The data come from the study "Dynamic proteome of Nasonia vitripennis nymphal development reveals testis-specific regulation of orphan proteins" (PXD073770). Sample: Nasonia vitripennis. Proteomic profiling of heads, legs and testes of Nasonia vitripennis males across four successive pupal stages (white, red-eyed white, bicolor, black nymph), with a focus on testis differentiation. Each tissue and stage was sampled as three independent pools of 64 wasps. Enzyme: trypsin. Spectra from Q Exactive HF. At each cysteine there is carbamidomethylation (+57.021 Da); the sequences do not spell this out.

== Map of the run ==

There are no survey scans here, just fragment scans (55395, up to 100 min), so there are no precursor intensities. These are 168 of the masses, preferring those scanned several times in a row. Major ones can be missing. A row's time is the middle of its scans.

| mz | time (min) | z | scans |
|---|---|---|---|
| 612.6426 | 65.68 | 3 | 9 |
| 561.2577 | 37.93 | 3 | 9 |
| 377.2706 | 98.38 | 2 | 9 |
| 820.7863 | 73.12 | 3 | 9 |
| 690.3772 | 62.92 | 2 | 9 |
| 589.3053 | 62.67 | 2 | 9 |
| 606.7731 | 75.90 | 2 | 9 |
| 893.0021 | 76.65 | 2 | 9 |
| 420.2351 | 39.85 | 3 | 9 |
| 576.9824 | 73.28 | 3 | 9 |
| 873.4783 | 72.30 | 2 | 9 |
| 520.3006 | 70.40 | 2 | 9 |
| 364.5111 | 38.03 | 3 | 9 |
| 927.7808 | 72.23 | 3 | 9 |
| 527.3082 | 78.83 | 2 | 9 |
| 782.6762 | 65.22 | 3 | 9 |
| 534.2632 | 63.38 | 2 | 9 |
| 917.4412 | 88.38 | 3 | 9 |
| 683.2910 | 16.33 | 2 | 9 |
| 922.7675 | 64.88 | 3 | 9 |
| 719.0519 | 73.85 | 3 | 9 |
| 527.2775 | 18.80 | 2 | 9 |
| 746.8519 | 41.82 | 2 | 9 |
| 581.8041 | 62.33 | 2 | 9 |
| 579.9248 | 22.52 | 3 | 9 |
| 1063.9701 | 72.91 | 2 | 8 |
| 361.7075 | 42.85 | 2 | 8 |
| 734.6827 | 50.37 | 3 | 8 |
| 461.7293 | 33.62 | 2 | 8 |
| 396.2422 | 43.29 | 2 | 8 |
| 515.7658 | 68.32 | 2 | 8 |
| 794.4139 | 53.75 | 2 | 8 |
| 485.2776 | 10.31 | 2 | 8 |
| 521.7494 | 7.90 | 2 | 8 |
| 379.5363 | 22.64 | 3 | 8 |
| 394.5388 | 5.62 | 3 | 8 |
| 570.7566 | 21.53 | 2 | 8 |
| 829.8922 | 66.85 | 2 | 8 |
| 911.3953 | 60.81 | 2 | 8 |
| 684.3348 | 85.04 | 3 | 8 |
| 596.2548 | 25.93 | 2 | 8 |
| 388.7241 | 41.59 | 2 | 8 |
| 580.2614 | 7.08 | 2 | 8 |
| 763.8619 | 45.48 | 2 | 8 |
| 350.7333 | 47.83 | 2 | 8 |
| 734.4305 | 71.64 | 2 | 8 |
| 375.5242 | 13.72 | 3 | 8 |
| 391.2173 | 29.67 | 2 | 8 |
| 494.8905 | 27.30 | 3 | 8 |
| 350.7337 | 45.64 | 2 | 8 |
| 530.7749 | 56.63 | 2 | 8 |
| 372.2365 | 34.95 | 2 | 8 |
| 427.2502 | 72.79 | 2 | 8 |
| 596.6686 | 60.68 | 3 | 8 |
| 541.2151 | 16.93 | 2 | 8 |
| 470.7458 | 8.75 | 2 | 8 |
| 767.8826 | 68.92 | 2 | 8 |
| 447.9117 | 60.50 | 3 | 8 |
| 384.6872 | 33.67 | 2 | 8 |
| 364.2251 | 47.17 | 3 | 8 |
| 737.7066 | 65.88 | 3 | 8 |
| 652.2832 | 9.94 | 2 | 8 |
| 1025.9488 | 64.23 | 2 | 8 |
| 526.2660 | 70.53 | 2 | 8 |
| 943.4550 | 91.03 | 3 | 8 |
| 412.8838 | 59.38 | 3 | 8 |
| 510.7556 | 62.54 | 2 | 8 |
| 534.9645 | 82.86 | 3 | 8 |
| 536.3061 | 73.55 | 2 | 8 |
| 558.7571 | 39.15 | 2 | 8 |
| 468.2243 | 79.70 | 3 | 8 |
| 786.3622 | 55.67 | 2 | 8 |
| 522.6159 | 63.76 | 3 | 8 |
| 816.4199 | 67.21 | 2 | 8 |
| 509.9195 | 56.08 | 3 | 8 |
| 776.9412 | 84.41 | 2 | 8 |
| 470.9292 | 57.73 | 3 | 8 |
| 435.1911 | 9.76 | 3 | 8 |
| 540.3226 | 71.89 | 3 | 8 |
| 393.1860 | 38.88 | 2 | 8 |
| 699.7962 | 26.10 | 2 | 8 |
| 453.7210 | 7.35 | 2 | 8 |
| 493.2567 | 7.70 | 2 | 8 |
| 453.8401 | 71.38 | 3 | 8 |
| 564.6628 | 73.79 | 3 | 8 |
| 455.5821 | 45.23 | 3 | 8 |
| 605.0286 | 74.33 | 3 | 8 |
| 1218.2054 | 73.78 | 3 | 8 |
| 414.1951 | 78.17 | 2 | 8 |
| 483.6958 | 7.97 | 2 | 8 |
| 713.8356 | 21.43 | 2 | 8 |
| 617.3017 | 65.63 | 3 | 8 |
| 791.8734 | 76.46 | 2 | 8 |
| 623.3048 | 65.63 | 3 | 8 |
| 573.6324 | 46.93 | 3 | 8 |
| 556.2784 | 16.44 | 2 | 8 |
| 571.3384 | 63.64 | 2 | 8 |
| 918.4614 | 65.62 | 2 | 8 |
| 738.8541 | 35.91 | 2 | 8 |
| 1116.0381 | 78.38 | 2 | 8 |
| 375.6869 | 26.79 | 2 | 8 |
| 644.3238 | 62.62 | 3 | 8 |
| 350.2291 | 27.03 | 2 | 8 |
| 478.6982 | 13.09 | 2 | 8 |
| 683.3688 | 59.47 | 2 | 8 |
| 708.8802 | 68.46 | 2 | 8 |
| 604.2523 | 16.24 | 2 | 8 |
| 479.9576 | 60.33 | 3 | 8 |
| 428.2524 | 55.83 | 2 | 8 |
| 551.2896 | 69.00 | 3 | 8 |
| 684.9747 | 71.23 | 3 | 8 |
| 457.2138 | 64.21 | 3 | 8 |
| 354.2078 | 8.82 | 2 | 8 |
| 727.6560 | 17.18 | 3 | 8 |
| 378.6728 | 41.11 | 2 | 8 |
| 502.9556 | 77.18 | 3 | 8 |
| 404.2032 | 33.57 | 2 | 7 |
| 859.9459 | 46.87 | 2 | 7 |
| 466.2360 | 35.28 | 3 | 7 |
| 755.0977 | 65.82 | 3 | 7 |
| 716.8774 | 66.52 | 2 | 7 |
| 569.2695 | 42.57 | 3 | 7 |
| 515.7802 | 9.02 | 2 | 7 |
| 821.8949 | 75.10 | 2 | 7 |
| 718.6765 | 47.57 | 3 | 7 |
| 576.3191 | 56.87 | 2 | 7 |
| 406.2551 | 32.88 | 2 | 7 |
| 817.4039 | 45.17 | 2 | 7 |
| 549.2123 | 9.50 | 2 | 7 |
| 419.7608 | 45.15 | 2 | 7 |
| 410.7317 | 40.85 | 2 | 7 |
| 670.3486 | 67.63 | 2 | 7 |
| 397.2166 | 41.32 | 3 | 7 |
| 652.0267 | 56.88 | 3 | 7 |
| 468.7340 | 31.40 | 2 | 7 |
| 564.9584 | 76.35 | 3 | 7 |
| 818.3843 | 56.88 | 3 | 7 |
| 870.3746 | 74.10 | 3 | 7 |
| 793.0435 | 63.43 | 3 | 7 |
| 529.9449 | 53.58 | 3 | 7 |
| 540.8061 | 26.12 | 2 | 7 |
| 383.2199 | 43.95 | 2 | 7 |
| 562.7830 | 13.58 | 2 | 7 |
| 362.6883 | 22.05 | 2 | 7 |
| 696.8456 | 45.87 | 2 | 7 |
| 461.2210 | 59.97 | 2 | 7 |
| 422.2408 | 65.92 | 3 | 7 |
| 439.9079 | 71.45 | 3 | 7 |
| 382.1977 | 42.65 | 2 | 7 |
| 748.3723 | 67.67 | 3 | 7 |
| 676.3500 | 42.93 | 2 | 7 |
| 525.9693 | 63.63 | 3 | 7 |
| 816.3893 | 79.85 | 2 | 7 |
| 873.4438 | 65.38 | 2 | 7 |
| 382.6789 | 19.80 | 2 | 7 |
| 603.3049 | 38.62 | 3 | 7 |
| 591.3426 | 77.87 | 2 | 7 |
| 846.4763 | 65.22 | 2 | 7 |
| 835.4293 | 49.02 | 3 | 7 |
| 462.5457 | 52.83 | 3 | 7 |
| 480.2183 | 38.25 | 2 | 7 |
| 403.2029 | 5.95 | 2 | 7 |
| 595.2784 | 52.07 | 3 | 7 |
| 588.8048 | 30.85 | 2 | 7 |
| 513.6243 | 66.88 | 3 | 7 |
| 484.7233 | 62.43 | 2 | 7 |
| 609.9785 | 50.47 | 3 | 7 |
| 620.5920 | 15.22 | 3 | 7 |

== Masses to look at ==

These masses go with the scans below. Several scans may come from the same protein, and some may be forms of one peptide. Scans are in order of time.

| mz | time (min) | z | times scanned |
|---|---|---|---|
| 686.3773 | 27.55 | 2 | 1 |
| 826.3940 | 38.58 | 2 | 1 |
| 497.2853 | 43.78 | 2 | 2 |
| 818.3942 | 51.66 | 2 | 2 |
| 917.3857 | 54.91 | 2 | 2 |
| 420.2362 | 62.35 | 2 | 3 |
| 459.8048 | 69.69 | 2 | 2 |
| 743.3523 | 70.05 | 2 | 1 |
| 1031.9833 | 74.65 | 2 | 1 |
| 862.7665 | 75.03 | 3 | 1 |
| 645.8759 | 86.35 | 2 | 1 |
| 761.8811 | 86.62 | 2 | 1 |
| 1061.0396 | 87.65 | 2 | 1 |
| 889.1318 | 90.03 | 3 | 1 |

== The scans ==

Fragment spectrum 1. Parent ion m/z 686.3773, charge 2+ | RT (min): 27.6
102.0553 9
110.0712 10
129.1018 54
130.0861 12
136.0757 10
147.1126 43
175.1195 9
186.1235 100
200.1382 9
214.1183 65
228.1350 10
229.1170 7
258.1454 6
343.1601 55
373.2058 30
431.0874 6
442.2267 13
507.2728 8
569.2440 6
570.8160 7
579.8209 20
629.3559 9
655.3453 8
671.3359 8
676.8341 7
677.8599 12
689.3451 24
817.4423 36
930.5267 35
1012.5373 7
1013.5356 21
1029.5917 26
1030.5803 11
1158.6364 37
Assignment: NVEVLKDQEAVK
Match confidence: secure
Protein: Exportin-1 (100113768, A0A7M7HDB8)
Peak assignments:
immonium E: 102.0553
y1-H2O: 129.1018
y1-NH3: 130.0861
y1: 147.1126
a2: 186.1235
b2: 214.1183
internal VE: 229.1170
b3: 343.1601
b4: 442.2267
y10-H2O^2: 570.8160
y10^2: 579.8209
y11^2: 629.3559
y6-H2O: 671.3359
precursor-NH3^2: 677.8599
y6: 689.3451
y7: 817.4423
y8: 930.5267
y9: 1029.5917
y10: 1158.6364

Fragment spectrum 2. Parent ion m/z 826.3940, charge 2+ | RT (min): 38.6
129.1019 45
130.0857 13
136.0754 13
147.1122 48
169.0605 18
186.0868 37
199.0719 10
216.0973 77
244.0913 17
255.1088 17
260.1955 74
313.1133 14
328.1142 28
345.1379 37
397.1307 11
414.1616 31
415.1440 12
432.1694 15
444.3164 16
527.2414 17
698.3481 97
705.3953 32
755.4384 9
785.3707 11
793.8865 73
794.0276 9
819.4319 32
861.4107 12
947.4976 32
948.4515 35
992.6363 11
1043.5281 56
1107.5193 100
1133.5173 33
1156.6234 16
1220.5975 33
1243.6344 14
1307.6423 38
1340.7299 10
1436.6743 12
Assignment: TNESLCQNNM[+15.9949]AILK
Match confidence: secure
Protein: Exportin-1 (100113768, A0A7M7HDB8)
Peak assignments:
y1-H2O: 129.1019
y1-NH3: 130.0857
y1: 147.1122
b2-NH3: 199.0719
b2: 216.0973
internal NE: 244.0913
y2: 260.1955
b3-NH3: 328.1142
b3: 345.1379
b4-H2O: 414.1616
b4-NH3: 415.1440
b4: 432.1694
y4: 444.3164
b5-H2O: 527.2414
y6: 705.3953
y7-CH4SO: 755.4384
y7: 819.4319
y8: 947.4976
y9-CH4SO: 1043.5281
y9: 1107.5193
y10: 1220.5975
y11-CH4SO: 1243.6344
y11: 1307.6423
y12: 1436.6743

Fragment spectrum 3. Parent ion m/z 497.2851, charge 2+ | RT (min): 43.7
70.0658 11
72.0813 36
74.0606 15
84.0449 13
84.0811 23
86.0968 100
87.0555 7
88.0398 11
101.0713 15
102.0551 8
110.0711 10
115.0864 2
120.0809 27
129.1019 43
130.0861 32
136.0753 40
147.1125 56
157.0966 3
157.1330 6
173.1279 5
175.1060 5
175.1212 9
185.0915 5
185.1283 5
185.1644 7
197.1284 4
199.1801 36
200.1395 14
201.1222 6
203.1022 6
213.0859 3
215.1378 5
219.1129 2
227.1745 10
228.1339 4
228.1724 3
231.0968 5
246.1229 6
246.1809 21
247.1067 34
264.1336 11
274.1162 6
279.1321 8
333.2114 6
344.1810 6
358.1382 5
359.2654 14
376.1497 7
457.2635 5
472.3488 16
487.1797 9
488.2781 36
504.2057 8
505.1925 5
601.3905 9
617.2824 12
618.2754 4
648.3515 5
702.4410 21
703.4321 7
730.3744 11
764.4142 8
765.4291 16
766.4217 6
Assignment: QYTEILVK
Match confidence: secure
Protein: NADH dehydrogenase [ubiquinone] 1 alpha subcomplex subunit 5 (A0A7M6W8F8)
Peak assignments:
immonium V: 72.0813
immonium T: 74.0606
immonium E-H2O: 84.0449
immonium K-NH3: 84.0811
immonium L/I: 86.0968
a1: 101.0713
immonium E: 102.0551
y1-H2O: 129.1019
y1-NH3: 130.0861
immonium Y: 136.0753
y1: 147.1125
internal IL-CO: 199.1801
internal TE-CO: 203.1022
internal TE-H2O: 213.0859
internal IL: 227.1745
y2-H2O: 228.1724
internal TE: 231.0968
y2: 246.1809
a2: 264.1336
b2-H2O: 274.1162
internal TEI: 344.1810
y3: 359.2654
b3-NH3: 376.1497
internal TEIL: 457.2635
y4: 472.3488
precursor-H2O^2: 488.2781
b4-H2O: 504.2057
b4-NH3: 505.1925
y5: 601.3905
b5-NH3: 618.2754
y6: 702.4410
b6-H2O: 730.3744

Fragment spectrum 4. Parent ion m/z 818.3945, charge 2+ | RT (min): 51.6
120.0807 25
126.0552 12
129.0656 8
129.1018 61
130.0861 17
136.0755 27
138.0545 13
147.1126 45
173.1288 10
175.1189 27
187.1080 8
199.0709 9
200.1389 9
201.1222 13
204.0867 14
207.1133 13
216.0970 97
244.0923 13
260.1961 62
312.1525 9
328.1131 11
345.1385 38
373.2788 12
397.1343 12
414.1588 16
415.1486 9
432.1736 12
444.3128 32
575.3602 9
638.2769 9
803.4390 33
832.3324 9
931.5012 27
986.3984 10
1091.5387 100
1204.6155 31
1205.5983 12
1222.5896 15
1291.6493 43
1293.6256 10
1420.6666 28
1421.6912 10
Against scan 2, the neutral mass is about 16.00 Da lighter. Shared peaks include scan 2's b2, b3, b4, y1, y2 and y4. Moved by the same mass: that scan's y7 to 803.4390, y8 to 931.5012, y9 to 1091.5387, y10 to 1204.6155, y11 to 1291.6493.
Assignment: TNESLCQNNMAILK
Match confidence: secure
Protein: Exportin-1 (100113768, A0A7M7HDB8)
Peak assignments:
y1-H2O: 129.1018
y1-NH3: 130.0861
y1: 147.1126
internal SL-CO: 173.1288
b2-NH3: 199.0709
internal SL: 201.1222
b2: 216.0970
internal NE: 244.0923
y2: 260.1961
b3-NH3: 328.1131
b3: 345.1385
y3: 373.2788
b4-H2O: 414.1588
b4-NH3: 415.1486
b4: 432.1736
y4: 444.3128
y5: 575.3602
y7: 803.4390
y8: 931.5012
y9: 1091.5387
y10: 1204.6155
y11: 1291.6493
y12: 1420.6666

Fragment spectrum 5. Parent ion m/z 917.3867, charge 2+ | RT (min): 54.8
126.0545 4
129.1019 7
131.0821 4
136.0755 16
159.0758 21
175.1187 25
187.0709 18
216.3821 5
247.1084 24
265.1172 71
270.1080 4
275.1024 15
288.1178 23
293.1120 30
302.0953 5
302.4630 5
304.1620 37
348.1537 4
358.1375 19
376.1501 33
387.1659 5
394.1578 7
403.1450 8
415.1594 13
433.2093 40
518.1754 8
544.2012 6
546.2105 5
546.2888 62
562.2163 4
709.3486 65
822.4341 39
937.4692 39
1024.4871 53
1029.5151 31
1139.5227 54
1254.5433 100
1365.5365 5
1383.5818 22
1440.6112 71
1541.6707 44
Assignment: EYTGEDDSDLYLEER
Match confidence: secure
Protein: Exportin-1 (100113768, A0A7M7HDB8)
Peak assignments:
internal TG-CO: 131.0821
immonium Y: 136.0755
internal TG: 159.0758
y1: 175.1187
internal GE: 187.0709
a2: 265.1172
internal TGE-H2O: 270.1080
b2-H2O: 275.1024
internal TGE: 288.1178
b2: 293.1120
internal GED: 302.0953
y2: 304.1620
b3-H2O: 376.1501
b3: 394.1578
internal TGED: 403.1450
y3: 433.2093
y4: 546.2888
b5-H2O: 562.2163
y5: 709.3486
y6: 822.4341
y7: 937.4692
y8: 1024.4871
y9: 1139.5227
y10: 1254.5433
y11: 1383.5818
y12: 1440.6112
y13: 1541.6707

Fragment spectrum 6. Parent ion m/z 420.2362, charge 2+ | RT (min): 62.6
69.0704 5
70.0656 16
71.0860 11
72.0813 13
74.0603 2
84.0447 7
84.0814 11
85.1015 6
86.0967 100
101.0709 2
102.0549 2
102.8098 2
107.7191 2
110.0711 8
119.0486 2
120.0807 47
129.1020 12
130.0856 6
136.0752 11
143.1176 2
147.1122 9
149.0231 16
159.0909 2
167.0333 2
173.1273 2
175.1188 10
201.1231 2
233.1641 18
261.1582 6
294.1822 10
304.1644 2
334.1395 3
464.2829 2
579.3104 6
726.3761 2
Assignment: IFDAVFK
Match confidence: secure
Protein: Exportin-1 (100113768, A0A7M7HDB8)
Peak assignments:
immonium V: 72.0813
immonium K-NH3: 84.0814
immonium L/I: 86.0967
immonium F: 120.0807
y1-H2O: 129.1020
y1-NH3: 130.0856
y1: 147.1122
a2: 233.1641
b2: 261.1582
y2: 294.1822
internal FDA: 334.1395
y4: 464.2829
y5: 579.3104
y6: 726.3761

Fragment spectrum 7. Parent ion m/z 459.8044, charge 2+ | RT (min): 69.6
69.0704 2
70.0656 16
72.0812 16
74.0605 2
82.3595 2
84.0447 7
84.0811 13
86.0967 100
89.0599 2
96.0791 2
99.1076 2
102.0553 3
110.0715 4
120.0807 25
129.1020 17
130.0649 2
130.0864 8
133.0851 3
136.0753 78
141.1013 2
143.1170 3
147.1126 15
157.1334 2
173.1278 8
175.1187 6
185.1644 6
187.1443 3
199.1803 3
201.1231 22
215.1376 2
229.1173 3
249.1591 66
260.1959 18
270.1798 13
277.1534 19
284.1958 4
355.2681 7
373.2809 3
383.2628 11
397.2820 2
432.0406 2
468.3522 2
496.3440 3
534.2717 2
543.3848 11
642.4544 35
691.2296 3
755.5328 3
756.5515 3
Assignment: YIVGLIIK
Match confidence: secure
Protein: Exportin-1 (100113768, A0A7M7HDB8)
Peak assignments:
immonium V: 72.0812
immonium K-NH3: 84.0811
immonium L/I: 86.0967
y1-H2O: 129.1020
y1-NH3: 130.0864
immonium Y: 136.0753
y1: 147.1126
a2: 249.1591
y2: 260.1959
internal IVG: 270.1798
b2: 277.1534
internal GLI: 284.1958
y3-H2O: 355.2681
y3: 373.2809
internal IVGL: 383.2628
internal GLII: 397.2820
y4-H2O: 468.3522
y5: 543.3848
y6: 642.4544
y7: 755.5328

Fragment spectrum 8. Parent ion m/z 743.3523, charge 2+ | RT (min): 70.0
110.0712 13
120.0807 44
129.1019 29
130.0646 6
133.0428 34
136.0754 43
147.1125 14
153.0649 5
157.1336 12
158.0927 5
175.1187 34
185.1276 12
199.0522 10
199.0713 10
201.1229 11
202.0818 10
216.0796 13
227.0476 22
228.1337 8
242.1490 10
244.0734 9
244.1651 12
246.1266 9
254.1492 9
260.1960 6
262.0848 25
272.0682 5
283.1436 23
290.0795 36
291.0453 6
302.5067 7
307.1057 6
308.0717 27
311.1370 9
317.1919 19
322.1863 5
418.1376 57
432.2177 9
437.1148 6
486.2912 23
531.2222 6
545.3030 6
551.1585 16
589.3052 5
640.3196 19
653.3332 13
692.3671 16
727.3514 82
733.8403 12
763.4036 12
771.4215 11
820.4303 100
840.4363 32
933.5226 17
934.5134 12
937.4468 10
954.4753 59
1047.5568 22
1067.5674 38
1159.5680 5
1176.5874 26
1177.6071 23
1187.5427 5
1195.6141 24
Assignment: CEQLNISGNFFR with an M+1 precursor
Match confidence: probable
Protein: Large ribosomal subunit protein uL13 (100118263, A0A7M7LRT6)
Peak assignments:
immonium F: 120.0807
a1: 133.0428
y1-NH3: 158.0927
y1: 175.1187
internal IS: 201.1229
internal LN: 228.1337
internal QL: 242.1490
a2: 262.0848
b2-H2O: 272.0682
b2: 290.0795
y2: 322.1863
b3: 418.1376
b4: 531.2222
y10-H2O^2: 589.3052
y5: 640.3196
y6: 727.3514
precursor-H2O^2: 733.8403
y7: 840.4363
y8-NH3: 937.4468
y8: 954.4753
y9: 1067.5674
y10-H2O: 1177.6071
y10: 1195.6141
Looks chimeric with: CM[+15.9949]ENIGAFLDAAR, 2+, precursor 742.34. Ions: b2 308.0717, y3 317.1919, y4 432.2177, b3 437.1148, y5 545.3030, b4 551.1585, y6 692.3671, y7 763.4036, y8 820.4303, y10 1047.5568

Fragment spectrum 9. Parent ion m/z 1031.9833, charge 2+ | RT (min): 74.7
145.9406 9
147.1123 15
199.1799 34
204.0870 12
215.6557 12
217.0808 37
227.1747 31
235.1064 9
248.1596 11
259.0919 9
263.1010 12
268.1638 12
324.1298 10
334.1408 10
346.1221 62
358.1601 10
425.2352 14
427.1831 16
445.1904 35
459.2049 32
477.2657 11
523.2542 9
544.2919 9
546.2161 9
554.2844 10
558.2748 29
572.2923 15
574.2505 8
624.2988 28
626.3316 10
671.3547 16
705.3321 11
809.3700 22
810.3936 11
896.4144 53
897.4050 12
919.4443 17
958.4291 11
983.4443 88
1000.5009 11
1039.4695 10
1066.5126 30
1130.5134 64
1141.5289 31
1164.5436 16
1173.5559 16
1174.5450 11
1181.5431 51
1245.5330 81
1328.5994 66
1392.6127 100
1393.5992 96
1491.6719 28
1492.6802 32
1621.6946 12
Assignment: LLSEEVFDFSSGQM[+15.9949]TQTK
Match confidence: secure
Protein: Exportin-1 (100113768, A0A7M7HDB8)
Peak assignments:
y1: 147.1123
a2: 199.1799
internal SE: 217.0808
b2: 227.1747
internal FS: 235.1064
y2: 248.1596
internal EE: 259.0919
internal FD: 263.1010
internal SEE: 346.1221
internal EEV: 358.1601
b4-H2O: 425.2352
internal SEEV: 445.1904
internal LSEE: 459.2049
y4: 477.2657
a5: 544.2919
b5-H2O: 554.2844
b5: 572.2923
y5: 624.2988
b6: 671.3547
y7: 809.3700
y8: 896.4144
y9-CH4SO: 919.4443
y9: 983.4443
y10-CH4SO: 1066.5126
y10: 1130.5134
y11-CH4SO: 1181.5431
y11: 1245.5330
y12-CH4SO: 1328.5994
y12: 1392.6127
y13: 1491.6719
y13 iso1: 1492.6802

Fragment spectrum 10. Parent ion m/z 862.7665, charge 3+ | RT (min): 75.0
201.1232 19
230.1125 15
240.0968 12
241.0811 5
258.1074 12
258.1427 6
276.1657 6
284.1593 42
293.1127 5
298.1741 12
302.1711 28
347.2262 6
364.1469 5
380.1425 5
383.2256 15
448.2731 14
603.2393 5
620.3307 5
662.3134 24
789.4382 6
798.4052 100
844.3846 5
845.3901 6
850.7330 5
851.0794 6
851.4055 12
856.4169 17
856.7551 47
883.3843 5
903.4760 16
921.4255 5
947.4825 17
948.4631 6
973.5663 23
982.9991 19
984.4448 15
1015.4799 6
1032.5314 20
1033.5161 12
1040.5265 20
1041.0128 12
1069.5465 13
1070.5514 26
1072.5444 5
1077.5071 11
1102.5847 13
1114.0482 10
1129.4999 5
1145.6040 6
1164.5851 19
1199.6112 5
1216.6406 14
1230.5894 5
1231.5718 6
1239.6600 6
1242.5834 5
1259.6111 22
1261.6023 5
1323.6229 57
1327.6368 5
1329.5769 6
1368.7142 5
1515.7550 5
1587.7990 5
Assignment: TTLVQNQDDNLQALENTTAQLQK
Match confidence: probable
Protein: DUF4200 domain-containing protein (A0A7M7LMF5)
Peak assignments:
y2-NH3: 258.1427
b3-H2O: 298.1741
y7: 789.4382
precursor-H2O^3: 856.7551
y8: 903.4760
y19-H2O^2: 1077.5071
b10: 1129.4999
y10: 1145.6040
y11-NH3: 1199.6112
y11: 1216.6406
b11: 1242.5834

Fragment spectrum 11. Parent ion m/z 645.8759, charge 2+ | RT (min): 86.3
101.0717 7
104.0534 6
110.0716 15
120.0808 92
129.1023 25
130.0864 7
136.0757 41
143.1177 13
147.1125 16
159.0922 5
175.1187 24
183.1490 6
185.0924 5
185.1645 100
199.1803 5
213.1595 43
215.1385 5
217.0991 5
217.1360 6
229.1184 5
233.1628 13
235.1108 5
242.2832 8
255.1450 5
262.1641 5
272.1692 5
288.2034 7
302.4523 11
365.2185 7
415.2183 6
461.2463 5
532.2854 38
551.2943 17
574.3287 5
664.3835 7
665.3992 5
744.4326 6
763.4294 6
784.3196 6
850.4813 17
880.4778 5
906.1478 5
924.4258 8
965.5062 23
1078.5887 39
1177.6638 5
Assignment: LVLDSVIWAFK
Match confidence: secure
Protein: Exportin-1 (100113768, A0A7M7HDB8)
Peak assignments:
immonium F: 120.0808
y1-H2O: 129.1023
y1-NH3: 130.0864
y1: 147.1125
immonium W: 159.0922
a2: 185.1645
b2: 213.1595
internal LD: 229.1184
y3: 365.2185
internal VLDS: 415.2183
y4: 551.2943
y5: 664.3835
y7: 850.4813
y8: 965.5062
y9: 1078.5887
y10: 1177.6638

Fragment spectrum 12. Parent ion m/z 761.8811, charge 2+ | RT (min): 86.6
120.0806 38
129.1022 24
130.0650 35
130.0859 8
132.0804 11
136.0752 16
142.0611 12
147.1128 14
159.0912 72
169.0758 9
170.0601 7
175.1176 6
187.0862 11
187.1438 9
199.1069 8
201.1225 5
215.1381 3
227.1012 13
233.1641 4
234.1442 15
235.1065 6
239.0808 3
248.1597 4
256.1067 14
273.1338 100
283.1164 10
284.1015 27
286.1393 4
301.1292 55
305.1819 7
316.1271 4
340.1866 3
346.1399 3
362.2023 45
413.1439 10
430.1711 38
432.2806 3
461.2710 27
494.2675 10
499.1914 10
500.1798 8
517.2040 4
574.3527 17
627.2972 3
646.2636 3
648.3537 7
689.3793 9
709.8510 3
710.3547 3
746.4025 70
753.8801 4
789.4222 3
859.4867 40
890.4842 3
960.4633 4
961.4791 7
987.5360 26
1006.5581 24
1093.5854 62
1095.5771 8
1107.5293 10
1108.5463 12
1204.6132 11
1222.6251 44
Assignment: NWESFIGDIVGASK
Match confidence: secure
Protein: Exportin-1 (100113768, A0A7M7HDB8)
Peak assignments:
immonium F: 120.0806
y1-H2O: 129.1022
y1-NH3: 130.0859
y1: 147.1128
immonium W: 159.0912
y2: 234.1442
internal SF: 235.1065
a2: 273.1338
b2-H2O: 283.1164
b2-NH3: 284.1015
internal IGD: 286.1393
b2: 301.1292
y3: 305.1819
internal WE: 316.1271
y4: 362.2023
b3-NH3: 413.1439
b3: 430.1711
y5: 461.2710
b4-H2O: 499.1914
b4-NH3: 500.1798
b4: 517.2040
y6: 574.3527
b5-H2O: 646.2636
y7: 689.3793
y8: 746.4025
y9: 859.4867
y10: 1006.5581
y11: 1093.5854
y12-H2O: 1204.6132
y12: 1222.6251
Looks chimeric with: KLDM[+15.9949]IVDEFWPEISEAITK, 3+, precursor 760.72. Ions: y2 248.1597, y4 432.2806, y6 648.3537, y8 890.4842, b8 960.4633, y9 987.5360, b9 1107.5293

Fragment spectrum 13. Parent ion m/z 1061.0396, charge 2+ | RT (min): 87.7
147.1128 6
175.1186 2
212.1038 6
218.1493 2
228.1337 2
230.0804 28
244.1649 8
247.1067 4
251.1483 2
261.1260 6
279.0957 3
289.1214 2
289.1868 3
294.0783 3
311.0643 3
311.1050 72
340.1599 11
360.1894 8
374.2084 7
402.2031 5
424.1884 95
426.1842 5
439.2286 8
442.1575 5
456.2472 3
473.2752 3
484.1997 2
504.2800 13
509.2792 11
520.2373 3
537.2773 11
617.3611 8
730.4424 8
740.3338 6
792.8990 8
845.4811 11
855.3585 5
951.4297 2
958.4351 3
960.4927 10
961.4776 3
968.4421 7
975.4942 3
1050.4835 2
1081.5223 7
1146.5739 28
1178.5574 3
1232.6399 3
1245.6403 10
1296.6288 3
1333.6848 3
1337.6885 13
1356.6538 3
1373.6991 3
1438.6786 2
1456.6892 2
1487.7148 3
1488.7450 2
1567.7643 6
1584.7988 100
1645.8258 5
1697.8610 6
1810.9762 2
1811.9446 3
Assignment: YM[+15.9949]LLPNQVWDDIISQAAK
Match confidence: secure
Protein: Exportin-1 (100113768, A0A7M7HDB8)
Peak assignments:
y1: 147.1128
internal PN: 212.1038
y2: 218.1493
internal QV: 228.1337
b2-CH4SO: 247.1067
internal M[+15.9949]L: 261.1260
y3: 289.1868
b2: 311.1050
internal PNQ: 340.1599
b3-CH4SO: 360.1894
internal M[+15.9949]LL: 374.2084
b3: 424.1884
internal PNQV: 439.2286
b4-CH4SO: 473.2752
y5: 504.2800
a4: 509.2792
b4: 537.2773
y6: 617.3611
y7: 730.4424
internal PNQVWD: 740.3338
y14^2: 792.8990
y8: 845.4811
y9: 960.4927
b8: 975.4942
y10: 1146.5739
y11: 1245.6403
y12: 1373.6991
y14-NH3: 1567.7643
y14: 1584.7988
y15: 1697.8610
y16: 1810.9762

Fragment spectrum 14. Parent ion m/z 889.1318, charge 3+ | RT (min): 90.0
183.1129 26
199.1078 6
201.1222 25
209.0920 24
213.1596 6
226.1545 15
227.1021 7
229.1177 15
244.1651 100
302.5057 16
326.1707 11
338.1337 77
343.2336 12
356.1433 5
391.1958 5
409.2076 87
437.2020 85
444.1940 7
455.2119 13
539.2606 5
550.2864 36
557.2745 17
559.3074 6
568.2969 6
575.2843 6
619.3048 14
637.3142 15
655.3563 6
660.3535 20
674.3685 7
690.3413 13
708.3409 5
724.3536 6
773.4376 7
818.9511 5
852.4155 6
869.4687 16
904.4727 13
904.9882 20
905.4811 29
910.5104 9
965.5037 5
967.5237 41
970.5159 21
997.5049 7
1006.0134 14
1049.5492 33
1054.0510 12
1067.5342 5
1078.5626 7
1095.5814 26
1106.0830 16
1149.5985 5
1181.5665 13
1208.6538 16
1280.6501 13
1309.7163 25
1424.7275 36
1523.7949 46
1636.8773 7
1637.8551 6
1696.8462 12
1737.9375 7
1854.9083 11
Assignment: EPEVLSAMATIVDTLQGHITSEVPK
Match confidence: secure
Protein: Exportin-1 (100113768, A0A7M7HDB8)
Peak assignments:
internal LS-H2O: 183.1129
a2: 199.1078
internal LS: 201.1222
b2-H2O: 209.0920
internal VL: 213.1596
y2-H2O: 226.1545
b2: 227.1021
internal EV: 229.1177
y2: 244.1651
internal PEV: 326.1707
b3-H2O: 338.1337
y3: 343.2336
b3: 356.1433
b4-H2O: 437.2020
b4: 455.2119
b5-H2O: 550.2864
y5: 559.3074
b5: 568.2969
b6-H2O: 637.3142
y12^2: 655.3563
y6: 660.3535
y7: 773.4376
y15^2: 818.9511
y16^2: 869.4687
y17^2: 904.9882
y8: 910.5104
y9: 967.5237
y18^2: 970.5159
y19-NH3^2: 997.5049
y19^2: 1006.0134
y20^2: 1049.5492
b20^2: 1054.0510
y10-NH3: 1078.5626
y10: 1095.5814
y21^2: 1106.0830
y11: 1208.6538
y12: 1309.7163
y13: 1424.7275
y14: 1523.7949
y15: 1636.8773
y16: 1737.9375

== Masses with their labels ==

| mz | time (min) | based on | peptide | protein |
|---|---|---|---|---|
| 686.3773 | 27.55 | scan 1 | NVEVLKDQEAVK | Exportin-1 (A0A7M7HDB8) |
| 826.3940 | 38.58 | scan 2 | TNESLCQNNM[+15.9949]AILK | Exportin-1 (A0A7M7HDB8) |
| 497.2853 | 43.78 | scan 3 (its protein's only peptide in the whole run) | QYTEILVK | NADH dehydrogenase [ubiquinone] 1 alpha subcomplex subunit 5 (A0A7M6W8F8) (rests on one peptide) |
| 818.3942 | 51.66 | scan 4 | TNESLCQNNMAILK | Exportin-1 (A0A7M7HDB8) |
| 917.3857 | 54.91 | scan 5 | EYTGEDDSDLYLEER | Exportin-1 (A0A7M7HDB8) |
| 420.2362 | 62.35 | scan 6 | IFDAVFK | Exportin-1 (A0A7M7HDB8) |
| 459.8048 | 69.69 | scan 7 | YIVGLIIK | Exportin-1 (A0A7M7HDB8) |
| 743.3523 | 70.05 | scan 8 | CEQLNISGNFFR with an M+1 precursor | Large ribosomal subunit protein uL13 (A0A7M7LRT6) |
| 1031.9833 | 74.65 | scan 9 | LLSEEVFDFSSGQM[+15.9949]TQTK | Exportin-1 (A0A7M7HDB8) |
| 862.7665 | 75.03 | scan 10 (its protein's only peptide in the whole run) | TTLVQNQDDNLQALENTTAQLQK | DUF4200 domain-containing protein (A0A7M7LMF5) (rests on one peptide) |
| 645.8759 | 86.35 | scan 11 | LVLDSVIWAFK | Exportin-1 (A0A7M7HDB8) |
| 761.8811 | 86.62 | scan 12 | NWESFIGDIVGASK | Exportin-1 (A0A7M7HDB8) |
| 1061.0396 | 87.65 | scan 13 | YM[+15.9949]LLPNQVWDDIISQAAK | Exportin-1 (A0A7M7HDB8) |
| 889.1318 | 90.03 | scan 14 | EPEVLSAMATIVDTLQGHITSEVPK | Exportin-1 (A0A7M7HDB8) |

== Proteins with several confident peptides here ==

- Scans 1, 2, 4, 5, 6, 7, 9, 11, 12, 13 and 14: 10 peptides of Exportin-1 (100113768, A0A7M7HDB8). These scans cover residues 100-107, 140-185, 647-676, 788-819, 864-874 and 1013-1027 of its 1060 residues.